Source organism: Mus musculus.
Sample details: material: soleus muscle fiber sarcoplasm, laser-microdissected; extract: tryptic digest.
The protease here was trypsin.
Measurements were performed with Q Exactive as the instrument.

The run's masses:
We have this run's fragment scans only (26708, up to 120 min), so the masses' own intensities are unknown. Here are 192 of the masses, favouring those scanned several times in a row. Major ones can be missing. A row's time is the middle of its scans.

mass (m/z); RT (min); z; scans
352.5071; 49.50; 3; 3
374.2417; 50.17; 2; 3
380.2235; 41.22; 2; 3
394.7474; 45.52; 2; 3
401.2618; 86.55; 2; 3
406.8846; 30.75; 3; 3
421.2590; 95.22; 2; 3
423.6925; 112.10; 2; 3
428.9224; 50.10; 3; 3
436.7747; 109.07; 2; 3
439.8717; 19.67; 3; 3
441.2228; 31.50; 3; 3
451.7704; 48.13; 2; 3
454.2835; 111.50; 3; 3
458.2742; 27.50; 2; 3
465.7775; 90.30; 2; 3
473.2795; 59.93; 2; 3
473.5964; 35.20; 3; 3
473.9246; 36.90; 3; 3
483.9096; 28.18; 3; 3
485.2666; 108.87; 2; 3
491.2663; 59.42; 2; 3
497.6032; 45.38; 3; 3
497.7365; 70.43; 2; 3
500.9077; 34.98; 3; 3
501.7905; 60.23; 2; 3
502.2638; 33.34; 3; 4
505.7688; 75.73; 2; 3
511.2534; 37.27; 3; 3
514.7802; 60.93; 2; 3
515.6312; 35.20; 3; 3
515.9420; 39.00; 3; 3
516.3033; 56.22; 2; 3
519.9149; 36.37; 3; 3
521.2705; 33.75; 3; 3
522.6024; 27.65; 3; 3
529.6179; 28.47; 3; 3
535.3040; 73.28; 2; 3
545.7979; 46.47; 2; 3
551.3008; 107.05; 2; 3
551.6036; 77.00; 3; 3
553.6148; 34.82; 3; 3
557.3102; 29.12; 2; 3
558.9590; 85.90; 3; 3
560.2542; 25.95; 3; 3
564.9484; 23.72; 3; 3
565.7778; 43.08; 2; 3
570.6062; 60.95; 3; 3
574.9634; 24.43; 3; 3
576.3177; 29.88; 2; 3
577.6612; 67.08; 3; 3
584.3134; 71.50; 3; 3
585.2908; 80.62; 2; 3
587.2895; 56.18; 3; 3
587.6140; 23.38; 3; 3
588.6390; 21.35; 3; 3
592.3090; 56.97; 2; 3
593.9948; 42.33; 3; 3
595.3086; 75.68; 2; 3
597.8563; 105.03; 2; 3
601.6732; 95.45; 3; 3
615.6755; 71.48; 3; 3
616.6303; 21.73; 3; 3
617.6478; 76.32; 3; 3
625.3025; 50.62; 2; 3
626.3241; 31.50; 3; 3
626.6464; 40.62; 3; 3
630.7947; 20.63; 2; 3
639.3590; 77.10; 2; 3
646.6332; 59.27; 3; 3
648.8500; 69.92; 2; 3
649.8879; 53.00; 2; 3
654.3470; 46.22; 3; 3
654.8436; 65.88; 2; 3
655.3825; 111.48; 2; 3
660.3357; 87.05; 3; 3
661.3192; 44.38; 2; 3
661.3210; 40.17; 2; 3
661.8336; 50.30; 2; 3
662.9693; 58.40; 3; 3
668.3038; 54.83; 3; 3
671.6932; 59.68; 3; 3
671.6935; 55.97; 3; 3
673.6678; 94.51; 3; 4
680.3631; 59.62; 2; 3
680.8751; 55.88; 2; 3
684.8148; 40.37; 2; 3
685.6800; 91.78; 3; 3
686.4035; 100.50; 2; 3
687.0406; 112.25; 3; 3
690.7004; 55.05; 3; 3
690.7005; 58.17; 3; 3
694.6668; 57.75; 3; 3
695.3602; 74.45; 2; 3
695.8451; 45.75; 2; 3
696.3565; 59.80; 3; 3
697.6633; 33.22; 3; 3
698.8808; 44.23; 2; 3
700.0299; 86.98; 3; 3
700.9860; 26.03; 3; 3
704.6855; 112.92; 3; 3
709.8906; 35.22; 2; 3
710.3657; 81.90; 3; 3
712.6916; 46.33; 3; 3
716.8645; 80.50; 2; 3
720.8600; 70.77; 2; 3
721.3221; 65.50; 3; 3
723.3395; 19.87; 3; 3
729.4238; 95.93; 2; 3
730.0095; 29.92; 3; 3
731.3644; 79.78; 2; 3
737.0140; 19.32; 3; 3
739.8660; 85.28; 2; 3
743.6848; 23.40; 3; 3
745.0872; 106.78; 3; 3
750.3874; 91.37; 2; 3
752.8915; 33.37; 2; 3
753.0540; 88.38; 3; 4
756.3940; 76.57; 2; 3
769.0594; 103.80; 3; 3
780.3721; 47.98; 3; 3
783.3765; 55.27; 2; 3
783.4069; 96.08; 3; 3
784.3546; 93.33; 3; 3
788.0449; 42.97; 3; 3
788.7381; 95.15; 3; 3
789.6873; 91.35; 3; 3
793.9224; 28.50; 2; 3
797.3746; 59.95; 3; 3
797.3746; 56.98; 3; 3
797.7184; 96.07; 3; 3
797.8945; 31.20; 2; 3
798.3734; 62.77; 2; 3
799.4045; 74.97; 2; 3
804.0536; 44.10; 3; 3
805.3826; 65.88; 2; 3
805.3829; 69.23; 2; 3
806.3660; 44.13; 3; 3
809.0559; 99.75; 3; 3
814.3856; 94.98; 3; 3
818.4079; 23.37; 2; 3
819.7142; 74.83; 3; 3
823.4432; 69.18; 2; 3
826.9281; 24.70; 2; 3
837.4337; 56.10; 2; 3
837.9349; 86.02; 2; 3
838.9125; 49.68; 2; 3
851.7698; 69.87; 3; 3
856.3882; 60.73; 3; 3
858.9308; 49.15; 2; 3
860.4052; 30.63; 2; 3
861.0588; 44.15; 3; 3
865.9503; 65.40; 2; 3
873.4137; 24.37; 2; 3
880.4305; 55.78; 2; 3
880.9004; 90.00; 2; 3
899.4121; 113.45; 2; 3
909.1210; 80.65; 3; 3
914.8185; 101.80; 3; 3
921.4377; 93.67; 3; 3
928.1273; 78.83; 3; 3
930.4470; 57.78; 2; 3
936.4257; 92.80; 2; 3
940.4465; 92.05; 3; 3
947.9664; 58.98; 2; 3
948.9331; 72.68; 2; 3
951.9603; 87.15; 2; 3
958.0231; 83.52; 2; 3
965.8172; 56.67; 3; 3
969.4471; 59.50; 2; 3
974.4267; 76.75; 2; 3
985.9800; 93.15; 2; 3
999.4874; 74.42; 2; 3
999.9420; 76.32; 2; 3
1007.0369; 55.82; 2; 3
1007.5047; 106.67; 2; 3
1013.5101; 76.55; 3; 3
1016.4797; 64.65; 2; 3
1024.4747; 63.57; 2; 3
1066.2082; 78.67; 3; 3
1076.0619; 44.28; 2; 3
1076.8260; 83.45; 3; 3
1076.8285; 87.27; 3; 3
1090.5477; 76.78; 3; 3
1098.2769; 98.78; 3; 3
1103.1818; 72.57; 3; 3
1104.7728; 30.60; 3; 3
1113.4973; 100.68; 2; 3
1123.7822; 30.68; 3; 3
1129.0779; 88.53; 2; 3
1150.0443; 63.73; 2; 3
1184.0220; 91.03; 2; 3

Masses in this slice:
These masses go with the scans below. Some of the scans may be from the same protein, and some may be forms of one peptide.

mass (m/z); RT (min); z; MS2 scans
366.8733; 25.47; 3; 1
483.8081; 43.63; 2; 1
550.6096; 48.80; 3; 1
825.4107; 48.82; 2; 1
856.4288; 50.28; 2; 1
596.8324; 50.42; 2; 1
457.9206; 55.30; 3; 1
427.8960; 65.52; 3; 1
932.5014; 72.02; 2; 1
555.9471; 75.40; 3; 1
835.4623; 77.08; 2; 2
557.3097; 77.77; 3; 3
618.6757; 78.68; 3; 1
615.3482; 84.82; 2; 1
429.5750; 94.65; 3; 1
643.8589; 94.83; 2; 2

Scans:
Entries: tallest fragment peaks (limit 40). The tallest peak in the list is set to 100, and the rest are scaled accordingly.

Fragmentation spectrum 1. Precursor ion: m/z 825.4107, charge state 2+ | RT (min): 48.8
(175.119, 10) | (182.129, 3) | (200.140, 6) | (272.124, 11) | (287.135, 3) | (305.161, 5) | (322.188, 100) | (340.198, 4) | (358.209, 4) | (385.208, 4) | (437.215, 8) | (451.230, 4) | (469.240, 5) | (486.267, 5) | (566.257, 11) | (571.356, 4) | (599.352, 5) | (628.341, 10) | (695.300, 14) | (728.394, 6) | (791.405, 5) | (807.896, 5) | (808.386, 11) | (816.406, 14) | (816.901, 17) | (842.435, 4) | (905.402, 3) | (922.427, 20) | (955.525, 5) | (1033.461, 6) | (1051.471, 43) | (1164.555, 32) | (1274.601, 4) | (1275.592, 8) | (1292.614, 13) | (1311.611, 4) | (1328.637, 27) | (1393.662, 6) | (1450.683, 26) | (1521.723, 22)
Match: KAGTQIENIEEDFR
Estimated probability: 99%
Protein: Alpha-actinin-2 (Actn2, Q9JI91) (or a close relative)
Assignments: {"175.119": "y1", "182.129": "b2-H2O", "200.140": "b2", "287.135": "internal-GTQ", "305.161": "y2-NH3", "322.188": "y2", "340.198": "b4-H2O", "358.209": "b4", "437.215": "y3", "469.240": "b5-NH3", "486.267": "b5", "566.257": "y4", "571.356": "a6", "599.352": "b6", "695.300": "y5", "728.394": "b7", "808.386": "y6", "816.406": "precursor-H2O++", "816.901": "precursor-NH3++", "842.435": "b8", "905.402": "y7-NH3", "922.427": "y7", "955.525": "b9", "1033.461": "y8-H2O", "1051.471": "y8", "1164.555": "y9", "1274.601": "y10-H2O", "1275.592": "y10-NH3", "1292.614": "y10", "1311.611": "b12-NH3", "1328.637": "b12", "1393.662": "y11", "1450.683": "y12", "1521.723": "y13"}

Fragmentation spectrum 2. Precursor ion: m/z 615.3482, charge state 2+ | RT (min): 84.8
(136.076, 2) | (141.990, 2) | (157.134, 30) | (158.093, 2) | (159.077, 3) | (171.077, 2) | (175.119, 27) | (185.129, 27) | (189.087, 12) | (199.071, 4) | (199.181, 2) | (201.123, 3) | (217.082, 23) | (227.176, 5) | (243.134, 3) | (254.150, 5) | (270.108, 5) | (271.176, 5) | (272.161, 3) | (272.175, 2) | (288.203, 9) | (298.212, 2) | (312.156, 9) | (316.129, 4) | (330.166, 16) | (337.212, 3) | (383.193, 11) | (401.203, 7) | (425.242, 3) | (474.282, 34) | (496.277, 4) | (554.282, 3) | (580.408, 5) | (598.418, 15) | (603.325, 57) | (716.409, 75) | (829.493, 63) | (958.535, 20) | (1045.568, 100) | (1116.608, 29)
Match: LASELLEWIR
Estimated probability: 99%
Protein: Alpha-actinin-2 (Actn2, Q9JI91) (or a close relative)
Assignments: {"157.134": "a2", "158.093": "y1-NH3", "159.077": "internal-AS", "175.119": "y1", "185.129": "b2", "189.087": "internal-SE-CO", "199.071": "internal-SE-H2O", "199.181": "internal-LL-CO", "217.082": "internal-SE", "227.176": "internal-LL", "243.134": "internal-EL", "254.150": "b3-H2O", "271.176": "y2-NH3", "272.161": "b3", "288.203": "y2", "312.156": "internal-SEL-H2O", "316.129": "internal-EW", "330.166": "internal-SEL", "383.193": "b4-H2O", "401.203": "b4", "474.282": "y3", "496.277": "b5-H2O", "603.325": "y4", "716.409": "y5", "829.493": "y6", "958.535": "y7", "1045.568": "y8", "1116.608": "y9"}

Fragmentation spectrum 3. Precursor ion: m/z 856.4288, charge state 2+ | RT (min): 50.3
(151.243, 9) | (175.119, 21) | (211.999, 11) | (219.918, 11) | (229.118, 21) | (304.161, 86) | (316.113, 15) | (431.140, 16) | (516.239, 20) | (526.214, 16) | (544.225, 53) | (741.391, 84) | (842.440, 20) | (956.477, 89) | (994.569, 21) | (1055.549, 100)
Match: LDAEDIVNTPKPDER
Estimated probability: 99%
Protein: Alpha-actinin-2 (Actn2, Q9JI91)
Assignments: {"175.119": "y1", "229.118": "b2", "304.161": "y2", "316.113": "internal-DAE", "431.140": "internal-DAED", "516.239": "y4", "526.214": "b5-H2O", "544.225": "b5", "741.391": "y6", "842.440": "y7", "956.477": "y8", "1055.549": "y9"}

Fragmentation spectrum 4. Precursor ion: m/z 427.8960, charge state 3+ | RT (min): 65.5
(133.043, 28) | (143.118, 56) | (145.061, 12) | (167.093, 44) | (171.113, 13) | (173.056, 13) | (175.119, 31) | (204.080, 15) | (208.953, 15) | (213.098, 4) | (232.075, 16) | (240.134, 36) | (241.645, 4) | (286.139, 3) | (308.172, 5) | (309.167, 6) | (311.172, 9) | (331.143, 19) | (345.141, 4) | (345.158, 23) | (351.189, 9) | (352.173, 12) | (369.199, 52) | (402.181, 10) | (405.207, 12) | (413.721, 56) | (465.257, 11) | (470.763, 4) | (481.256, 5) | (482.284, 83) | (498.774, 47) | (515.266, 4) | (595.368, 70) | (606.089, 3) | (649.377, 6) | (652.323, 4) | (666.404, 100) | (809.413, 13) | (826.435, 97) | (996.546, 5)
Match: DGLGLC[Carbamidomethyl]ALIH[Carbamidomethyl]R
Estimated probability: 90%
Protein: Alpha-actinin-2 (Actn2, Q9JI91)
Assignments: {"133.043": "imm C(cam)", "143.118": "internal-GL-CO", "145.061": "a2", "171.113": "internal-GL", "173.056": "b2", "175.119": "y1", "204.080": "internal-C[Carbamidomethyl]A-CO", "232.075": "internal-C[Carbamidomethyl]A", "241.645": "y3++", "286.139": "b3", "308.172": "internal-IH[Carbamidomethyl]", "331.143": "internal-GLC[Carbamidomethyl]", "345.158": "internal-LC[Carbamidomethyl]A", "351.189": "y2-H2O", "352.173": "y2-NH3", "369.199": "y2", "402.181": "internal-GLC[Carbamidomethyl]A", "405.207": "y6-NH3++", "413.721": "y6++", "465.257": "y3-NH3", "482.284": "y3", "498.774": "y8++", "595.368": "y4", "649.377": "y5-NH3", "666.404": "y5", "809.413": "y6-NH3", "826.435": "y6", "996.546": "y8"}

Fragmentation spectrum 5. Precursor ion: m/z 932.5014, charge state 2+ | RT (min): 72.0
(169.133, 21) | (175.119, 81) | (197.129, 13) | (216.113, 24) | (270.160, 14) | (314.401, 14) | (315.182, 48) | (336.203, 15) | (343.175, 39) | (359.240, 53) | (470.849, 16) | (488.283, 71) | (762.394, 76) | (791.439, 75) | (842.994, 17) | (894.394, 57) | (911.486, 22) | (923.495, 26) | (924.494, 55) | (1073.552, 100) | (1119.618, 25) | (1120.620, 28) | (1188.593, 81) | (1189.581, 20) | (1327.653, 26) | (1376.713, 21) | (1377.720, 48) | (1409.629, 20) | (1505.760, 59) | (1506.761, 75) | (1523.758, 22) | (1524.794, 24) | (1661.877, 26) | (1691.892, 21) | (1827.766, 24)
Match: [Gln->pyro-Glu]-QLVPVRDQSLQEELAR
Estimated probability: 90%
Protein: Alpha-actinin-2 (Actn2, Q9JI91)
Assignments: {"175.119": "y1", "197.129": "a2", "359.240": "y3", "488.283": "y4", "762.394": "y13-NH3++", "791.439": "b7", "923.495": "precursor-H2O++", "1073.552": "y9", "1119.618": "b10", "1120.620": "b10 isotope", "1188.593": "y10", "1327.653": "y11-NH3", "1376.713": "b12", "1505.760": "b13", "1506.761": "b13 isotope"}

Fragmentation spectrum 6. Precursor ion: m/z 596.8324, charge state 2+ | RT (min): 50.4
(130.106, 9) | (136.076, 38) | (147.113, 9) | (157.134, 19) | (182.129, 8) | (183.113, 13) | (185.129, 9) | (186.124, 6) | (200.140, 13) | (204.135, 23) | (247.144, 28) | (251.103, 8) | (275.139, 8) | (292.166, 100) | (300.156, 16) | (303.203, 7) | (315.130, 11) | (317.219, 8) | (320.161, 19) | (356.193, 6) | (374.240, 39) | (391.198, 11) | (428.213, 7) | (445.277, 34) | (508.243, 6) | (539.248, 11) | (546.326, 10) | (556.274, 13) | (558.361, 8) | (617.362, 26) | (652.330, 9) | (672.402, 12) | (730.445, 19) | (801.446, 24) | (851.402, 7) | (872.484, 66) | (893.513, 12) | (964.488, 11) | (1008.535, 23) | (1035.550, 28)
Match: ALDYIASK[Formyl]GVK
Estimated probability: 85%
Could also be: other - 15%
Protein: Alpha-actinin-2 (Actn2, Q9JI91)
Assignments: {"136.076": "imm Y", "147.113": "y1", "157.134": "a2", "185.129": "b2", "300.156": "b3", "303.203": "y3", "546.326": "y5", "617.362": "y6", "730.445": "y7", "893.513": "y8", "1008.535": "y9"}

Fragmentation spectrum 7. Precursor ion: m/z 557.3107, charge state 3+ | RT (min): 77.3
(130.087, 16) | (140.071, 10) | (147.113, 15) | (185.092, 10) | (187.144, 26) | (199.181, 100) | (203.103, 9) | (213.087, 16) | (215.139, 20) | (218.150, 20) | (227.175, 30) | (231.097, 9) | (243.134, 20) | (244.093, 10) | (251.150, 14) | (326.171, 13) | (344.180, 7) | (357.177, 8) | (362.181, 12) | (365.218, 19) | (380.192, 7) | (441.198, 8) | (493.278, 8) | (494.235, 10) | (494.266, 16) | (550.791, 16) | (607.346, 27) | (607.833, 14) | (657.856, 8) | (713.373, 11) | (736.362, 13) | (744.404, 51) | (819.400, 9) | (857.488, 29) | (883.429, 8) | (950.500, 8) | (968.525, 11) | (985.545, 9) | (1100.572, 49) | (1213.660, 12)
Match: LLETIDQLHLEFAK
Estimated probability: 99%
Protein: Alpha-actinin-2 (Actn2, Q9JI91)
Assignments: {"130.087": "y1-NH3", "147.113": "y1", "187.144": "internal-TI-CO", "199.181": "a2", "203.103": "internal-ET-CO", "213.087": "internal-ET-H2O", "215.139": "internal-TI", "218.150": "y2", "227.175": "b2", "231.097": "internal-ET", "243.134": "internal-LE", "244.093": "internal-DQ", "251.150": "internal-LH", "326.171": "internal-LET-H2O", "344.180": "internal-LET", "357.177": "internal-IDQ", "362.181": "internal-HLE-H2O", "365.218": "y3", "380.192": "internal-HLE", "493.278": "y8++", "494.235": "internal-DQLH", "494.266": "y4", "550.791": "y9++", "607.346": "y5", "657.856": "y11++", "713.373": "y12-H2O++", "744.404": "y6", "857.488": "y7", "968.525": "y8-NH3", "985.545": "y8", "1100.572": "y9", "1213.660": "y10"}

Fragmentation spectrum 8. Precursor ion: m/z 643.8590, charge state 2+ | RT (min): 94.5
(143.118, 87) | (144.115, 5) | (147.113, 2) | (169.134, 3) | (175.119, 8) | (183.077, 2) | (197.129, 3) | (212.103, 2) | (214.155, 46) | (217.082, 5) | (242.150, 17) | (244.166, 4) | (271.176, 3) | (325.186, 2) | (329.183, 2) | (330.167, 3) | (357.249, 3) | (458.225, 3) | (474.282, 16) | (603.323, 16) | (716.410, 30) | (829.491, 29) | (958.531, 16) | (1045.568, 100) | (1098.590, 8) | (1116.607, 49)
Relative to scan 2, this peptide measures about 57.02 Da heavier. Shared peaks include scan 2's y1, y3, y4, y5, y6, y7, y8 and y9. Shifted by that mass: scan 2's b2 to 242.150, b3 to 329.183, b4 to 458.225.
Match: [Carbamidomethyl]-LASELLEWIR
Estimated probability: 80%
Could also be: other - 20%
Protein: Alpha-actinin-2 (Actn2, Q9JI91) (or a close relative), if the peptide is right
Assignments: {"143.118": "a1", "175.119": "y1", "214.155": "a2", "217.082": "internal-SE", "242.150": "b2", "271.176": "y2-NH3", "329.183": "b3", "330.167": "internal-SEL", "458.225": "b4", "474.282": "y3", "603.323": "y4", "716.410": "y5", "829.491": "y6", "958.531": "y7", "1045.568": "y8", "1098.590": "y9-H2O", "1116.607": "y9"}

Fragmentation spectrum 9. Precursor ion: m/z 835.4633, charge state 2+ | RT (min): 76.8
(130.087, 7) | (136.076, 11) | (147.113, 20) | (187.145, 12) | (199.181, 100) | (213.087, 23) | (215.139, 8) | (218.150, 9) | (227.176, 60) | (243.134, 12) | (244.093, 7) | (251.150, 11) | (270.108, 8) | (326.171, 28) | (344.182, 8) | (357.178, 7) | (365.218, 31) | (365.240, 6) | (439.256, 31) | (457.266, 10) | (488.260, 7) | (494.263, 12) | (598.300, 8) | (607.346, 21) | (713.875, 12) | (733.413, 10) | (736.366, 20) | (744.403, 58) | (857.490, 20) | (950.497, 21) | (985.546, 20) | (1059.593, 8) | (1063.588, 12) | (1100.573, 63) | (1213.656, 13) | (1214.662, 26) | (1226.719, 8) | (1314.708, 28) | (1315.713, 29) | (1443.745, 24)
The same neutral mass as scan 7, at another charge. The peaks in common include scan 7's y3, y4, y5, y6, y7, y8, y9 and y10.
Match: LLETIDQLHLEFAK
Estimated probability: 99%
Protein: Alpha-actinin-2 (Actn2, Q9JI91)
Assignments: {"130.087": "y1-NH3", "147.113": "y1", "187.145": "internal-TI-CO", "199.181": "a2", "215.139": "internal-TI", "218.150": "y2", "227.176": "b2", "243.134": "internal-LE", "244.093": "internal-DQ", "251.150": "internal-LH", "326.171": "internal-LET-H2O", "344.182": "internal-LET", "357.178": "internal-IDQ", "365.218": "y3", "439.256": "b4-H2O", "457.266": "b4", "494.263": "y4", "607.346": "y5", "744.403": "y6", "857.490": "y7", "985.546": "y8", "1063.588": "b9", "1100.573": "y9", "1213.656": "y10", "1314.708": "y11", "1315.713": "y11 isotope", "1443.745": "y12"}

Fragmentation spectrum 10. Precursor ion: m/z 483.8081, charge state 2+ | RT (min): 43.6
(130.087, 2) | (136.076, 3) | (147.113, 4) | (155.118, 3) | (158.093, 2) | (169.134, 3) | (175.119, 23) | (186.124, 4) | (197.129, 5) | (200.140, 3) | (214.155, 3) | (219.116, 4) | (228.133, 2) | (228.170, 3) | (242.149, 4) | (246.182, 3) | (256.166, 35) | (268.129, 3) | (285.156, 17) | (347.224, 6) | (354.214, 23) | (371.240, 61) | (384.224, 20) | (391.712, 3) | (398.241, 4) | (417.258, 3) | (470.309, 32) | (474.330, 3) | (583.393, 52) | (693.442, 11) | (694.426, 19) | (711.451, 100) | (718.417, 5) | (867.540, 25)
Match: VK[Formyl]QLVPVR
Estimated probability: 90%
Protein: Alpha-actinin-2 (Actn2, Q9JI91)
Assignments: {"158.093": "y1-NH3", "169.134": "internal-VP-CO", "175.119": "y1", "197.129": "internal-VP", "214.155": "internal-QL-CO", "228.170": "a2", "242.149": "internal-QL", "256.166": "b2", "285.156": "internal-K[Formyl]Q", "354.214": "y3-NH3", "371.240": "y3", "384.224": "b3", "398.241": "internal-K[Formyl]QL", "470.309": "y4", "583.393": "y5", "694.426": "y6-NH3", "711.451": "y6", "867.540": "y7"}

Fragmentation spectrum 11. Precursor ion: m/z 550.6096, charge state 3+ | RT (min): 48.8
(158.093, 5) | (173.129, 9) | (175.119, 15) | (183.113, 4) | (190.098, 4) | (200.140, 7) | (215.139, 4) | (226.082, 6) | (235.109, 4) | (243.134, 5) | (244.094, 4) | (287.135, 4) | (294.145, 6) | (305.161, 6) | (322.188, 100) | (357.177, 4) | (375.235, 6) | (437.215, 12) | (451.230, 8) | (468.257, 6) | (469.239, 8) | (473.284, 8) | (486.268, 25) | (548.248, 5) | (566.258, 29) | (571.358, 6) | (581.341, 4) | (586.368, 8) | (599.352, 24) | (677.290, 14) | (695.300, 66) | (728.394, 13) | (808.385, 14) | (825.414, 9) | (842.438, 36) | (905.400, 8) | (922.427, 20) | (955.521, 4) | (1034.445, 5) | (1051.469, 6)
The same neutral mass as scan 1, at another charge and at about the same time. Recurring here: scan 1's y1, y2, y3, y4, y5, y6, y7 and y8.
Match: KAGTQIENIEEDFR
Estimated probability: 99%
Protein: Alpha-actinin-2 (Actn2, Q9JI91) (or a close relative)
Assignments: {"158.093": "y1-NH3", "175.119": "y1", "183.113": "b2-NH3", "200.140": "b2", "215.139": "internal-IE-CO", "226.082": "internal-EN-H2O", "243.134": "internal-IE", "244.094": "internal-EN", "287.135": "internal-GTQ", "305.161": "y2-NH3", "322.188": "y2", "357.177": "internal-IEN", "437.215": "y3", "468.257": "b5-H2O", "469.239": "b5-NH3", "486.268": "b5", "548.248": "y4-H2O", "566.258": "y4", "571.358": "a6", "581.341": "b6-H2O", "599.352": "b6", "677.290": "y5-H2O", "695.300": "y5", "728.394": "b7", "808.385": "y6", "825.414": "b8-NH3", "842.438": "b8", "905.400": "y7-NH3", "922.427": "y7", "955.521": "b9", "1034.445": "y8-NH3", "1051.469": "y8"}

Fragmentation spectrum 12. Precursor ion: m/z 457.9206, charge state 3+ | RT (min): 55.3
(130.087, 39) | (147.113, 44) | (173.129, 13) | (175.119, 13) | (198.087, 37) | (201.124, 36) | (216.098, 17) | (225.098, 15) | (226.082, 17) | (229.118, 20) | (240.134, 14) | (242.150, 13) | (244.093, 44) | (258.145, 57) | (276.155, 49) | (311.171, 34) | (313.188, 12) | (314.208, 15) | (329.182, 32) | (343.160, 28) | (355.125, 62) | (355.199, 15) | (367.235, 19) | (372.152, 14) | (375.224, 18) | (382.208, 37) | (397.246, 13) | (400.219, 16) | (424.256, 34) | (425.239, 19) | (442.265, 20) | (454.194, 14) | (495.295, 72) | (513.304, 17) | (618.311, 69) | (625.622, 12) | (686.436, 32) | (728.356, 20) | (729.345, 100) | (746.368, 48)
Match: QSILAIQNEVEK
Estimated probability: 99%
Protein: Alpha-actinin-2 (Actn2, Q9JI91)
Assignments: {"130.087": "y1-NH3", "147.113": "y1", "173.129": "internal-SI-CO", "198.087": "b2-H2O", "201.124": "internal-SI", "216.098": "b2", "226.082": "internal-NE-H2O", "229.118": "internal-EV", "242.150": "internal-IQ", "244.093": "internal-NE", "258.145": "y2-H2O", "276.155": "y2", "311.171": "b3-H2O", "313.188": "internal-AIQ", "314.208": "internal-SIL", "329.182": "b3", "343.160": "internal-NEV", "372.152": "internal-QNE", "375.224": "y3", "424.256": "b4-H2O", "425.239": "b4-NH3", "442.265": "b4", "495.295": "b5-H2O", "513.304": "b5", "618.311": "y5", "728.356": "y6-H2O", "729.345": "y6-NH3", "746.368": "y6"}

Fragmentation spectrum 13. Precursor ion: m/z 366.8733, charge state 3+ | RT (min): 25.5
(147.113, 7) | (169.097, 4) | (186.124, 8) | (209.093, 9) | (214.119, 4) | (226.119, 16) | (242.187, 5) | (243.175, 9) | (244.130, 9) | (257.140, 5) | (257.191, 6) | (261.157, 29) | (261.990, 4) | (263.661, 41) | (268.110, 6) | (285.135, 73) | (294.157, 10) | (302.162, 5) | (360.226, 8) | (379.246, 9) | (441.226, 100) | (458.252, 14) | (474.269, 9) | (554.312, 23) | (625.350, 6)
Match: FHK[Formyl]IANVNK
Estimated probability: 90%
Protein: Alpha-actinin-2 (Actn2, Q9JI91) (or a close relative)
Assignments: {"147.113": "y1", "186.124": "internal-NV-CO", "214.119": "internal-NV", "244.130": "y2-NH3", "257.140": "a2", "261.157": "y2", "285.135": "b2", "294.157": "internal-HK[Formyl]", "360.226": "y3", "441.226": "b3", "474.269": "y4", "554.312": "b4", "625.350": "b5"}

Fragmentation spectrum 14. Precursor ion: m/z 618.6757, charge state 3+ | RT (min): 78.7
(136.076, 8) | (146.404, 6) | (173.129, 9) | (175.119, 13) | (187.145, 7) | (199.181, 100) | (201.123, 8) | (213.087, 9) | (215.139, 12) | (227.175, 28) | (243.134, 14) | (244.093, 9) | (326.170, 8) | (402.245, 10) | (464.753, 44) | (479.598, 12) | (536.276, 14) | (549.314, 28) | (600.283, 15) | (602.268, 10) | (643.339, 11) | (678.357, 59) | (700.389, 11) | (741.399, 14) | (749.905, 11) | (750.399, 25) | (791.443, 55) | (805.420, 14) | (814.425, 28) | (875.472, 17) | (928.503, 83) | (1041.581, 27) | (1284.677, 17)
Compared with scan 9, the neutral mass is about 184.09 Da heavier. The peaks in common include scan 9's b2. Moved by the same mass: scan 9's y2 to 402.245 (y3 here), y3 to 549.314 (y4 here), y4 to 678.357 (y5 here), y5 to 791.443 (y6 here), y6 to 928.503 (y7 here).
Match: LLETIDQLHLEFAK[Formyl]R
Estimated probability: 85%
Could also be: other - 15%
Protein: Alpha-actinin-2 (Actn2, Q9JI91)
Assignments: {"175.119": "y1", "187.145": "internal-TI-CO", "199.181": "a2", "215.139": "internal-TI", "227.175": "b2", "243.134": "internal-LE", "244.093": "internal-DQ", "402.245": "y3", "464.753": "y7++", "549.314": "y4", "678.357": "y5", "749.905": "y12++", "791.443": "y6", "805.420": "y13-H2O++", "814.425": "y13++", "928.503": "y7", "1041.581": "y8", "1284.677": "y10"}

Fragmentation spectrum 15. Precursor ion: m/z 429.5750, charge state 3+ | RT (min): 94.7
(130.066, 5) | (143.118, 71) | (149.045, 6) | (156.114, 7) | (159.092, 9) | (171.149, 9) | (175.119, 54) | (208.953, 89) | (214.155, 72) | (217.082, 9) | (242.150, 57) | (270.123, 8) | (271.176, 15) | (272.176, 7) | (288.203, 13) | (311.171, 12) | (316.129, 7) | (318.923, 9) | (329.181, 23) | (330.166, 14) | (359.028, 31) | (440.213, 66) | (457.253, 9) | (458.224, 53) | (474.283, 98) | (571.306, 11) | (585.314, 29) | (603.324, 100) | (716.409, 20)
Against scan 2, the neutral mass is about 57.02 Da heavier. Recurring here: scan 2's y1, y2, y3, y4 and y5. Shifted by that mass: scan 2's b2 to 242.150, b3 to 329.181, b4 to 458.224.
Match: [Carbamidomethyl]-LASELLEWIR
Estimated probability: 75%
Could also be: other - 25%
Protein: Alpha-actinin-2 (Actn2, Q9JI91) (or a close relative), if the peptide is right
Assignments: {"143.118": "a1", "159.092": "imm W", "175.119": "y1", "214.155": "a2", "217.082": "internal-SE", "242.150": "b2", "271.176": "y2-NH3", "288.203": "y2", "311.171": "b3-H2O", "316.129": "internal-EW", "329.181": "b3", "330.166": "internal-SEL", "440.213": "b4-H2O", "457.253": "y3-NH3", "458.224": "b4", "474.283": "y3", "571.306": "b5", "585.314": "y4-H2O", "603.324": "y4", "716.409": "y5"}

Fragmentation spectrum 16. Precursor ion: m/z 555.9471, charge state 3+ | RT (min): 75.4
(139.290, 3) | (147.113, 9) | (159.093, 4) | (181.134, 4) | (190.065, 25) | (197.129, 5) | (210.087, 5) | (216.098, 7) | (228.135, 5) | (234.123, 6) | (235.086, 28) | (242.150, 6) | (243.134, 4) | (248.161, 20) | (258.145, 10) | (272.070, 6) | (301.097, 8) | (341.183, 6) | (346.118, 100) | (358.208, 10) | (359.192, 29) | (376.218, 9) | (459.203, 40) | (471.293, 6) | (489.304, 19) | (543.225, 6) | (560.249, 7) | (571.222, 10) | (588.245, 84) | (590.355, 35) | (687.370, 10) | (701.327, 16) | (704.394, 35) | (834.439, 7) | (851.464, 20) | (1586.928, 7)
Match: [Carbamidomethyl]-C[Carbamidomethyl]QLEINFNTLQTK
Estimated probability: 75%
Could also be: other - 25%
Protein: Alpha-actinin-2 (Actn2, Q9JI91) (or a close relative), if the peptide is right
Assignments: {"147.113": "y1", "190.065": "a1", "216.098": "internal-NT", "228.135": "internal-IN", "242.150": "internal-QL", "243.134": "internal-LE", "248.161": "y2", "346.118": "b2", "358.208": "y3-H2O", "359.192": "y3-NH3", "376.218": "y3", "459.203": "b3", "471.293": "y4-H2O", "489.304": "y4", "560.249": "a4", "571.222": "b4-NH3", "588.245": "b4", "590.355": "y5", "687.370": "y6-NH3", "701.327": "b5", "704.394": "y6", "834.439": "y7-NH3", "851.464": "y7"}

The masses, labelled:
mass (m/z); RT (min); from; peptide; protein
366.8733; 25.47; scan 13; FHK[Formyl]IANVNK; Actn2 (or a close relative)
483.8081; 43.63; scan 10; VK[Formyl]QLVPVR; Actn2
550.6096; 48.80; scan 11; KAGTQIENIEEDFR; Actn2 (or a close relative)
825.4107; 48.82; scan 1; KAGTQIENIEEDFR; Actn2 (or a close relative)
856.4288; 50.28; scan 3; LDAEDIVNTPKPDER; Actn2
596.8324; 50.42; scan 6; ALDYIASK[Formyl]GVK; Actn2
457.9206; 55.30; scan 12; QSILAIQNEVEK; Actn2
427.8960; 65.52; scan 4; DGLGLC[Carbamidomethyl]ALIH[Carbamidomethyl]R; Actn2
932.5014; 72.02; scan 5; [Gln->pyro-Glu]-QLVPVRDQSLQEELAR; Actn2
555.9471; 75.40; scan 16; [Carbamidomethyl]-C[Carbamidomethyl]QLEINFNTLQTK (uncertain); Actn2 (or a close relative), if the peptide is right
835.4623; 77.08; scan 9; LLETIDQLHLEFAK; Actn2
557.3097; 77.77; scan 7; LLETIDQLHLEFAK; Actn2
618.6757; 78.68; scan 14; LLETIDQLHLEFAK[Formyl]R; Actn2
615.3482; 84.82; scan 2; LASELLEWIR; Actn2 (or a close relative)
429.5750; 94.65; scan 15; [Carbamidomethyl]-LASELLEWIR (uncertain); Actn2 (or a close relative), if the peptide is right
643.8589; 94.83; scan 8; [Carbamidomethyl]-LASELLEWIR (uncertain); Actn2 (or a close relative), if the peptide is right

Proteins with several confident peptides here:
- Scans 1, 2, 3, 4, 5, 6, 7, 9, 10, 11, 12, 13 and 14: 11 peptides of Alpha-actinin-2 (Actn2, Q9JI91). These scans cover residues 54-67, 94-113, 182-192, 229-243, 289-298, 510-524, 573-584 and 614-631 of its 894 residues. 3 of the peptides could also come from a close relative. Scans 8, 15 and 16 may belong here too.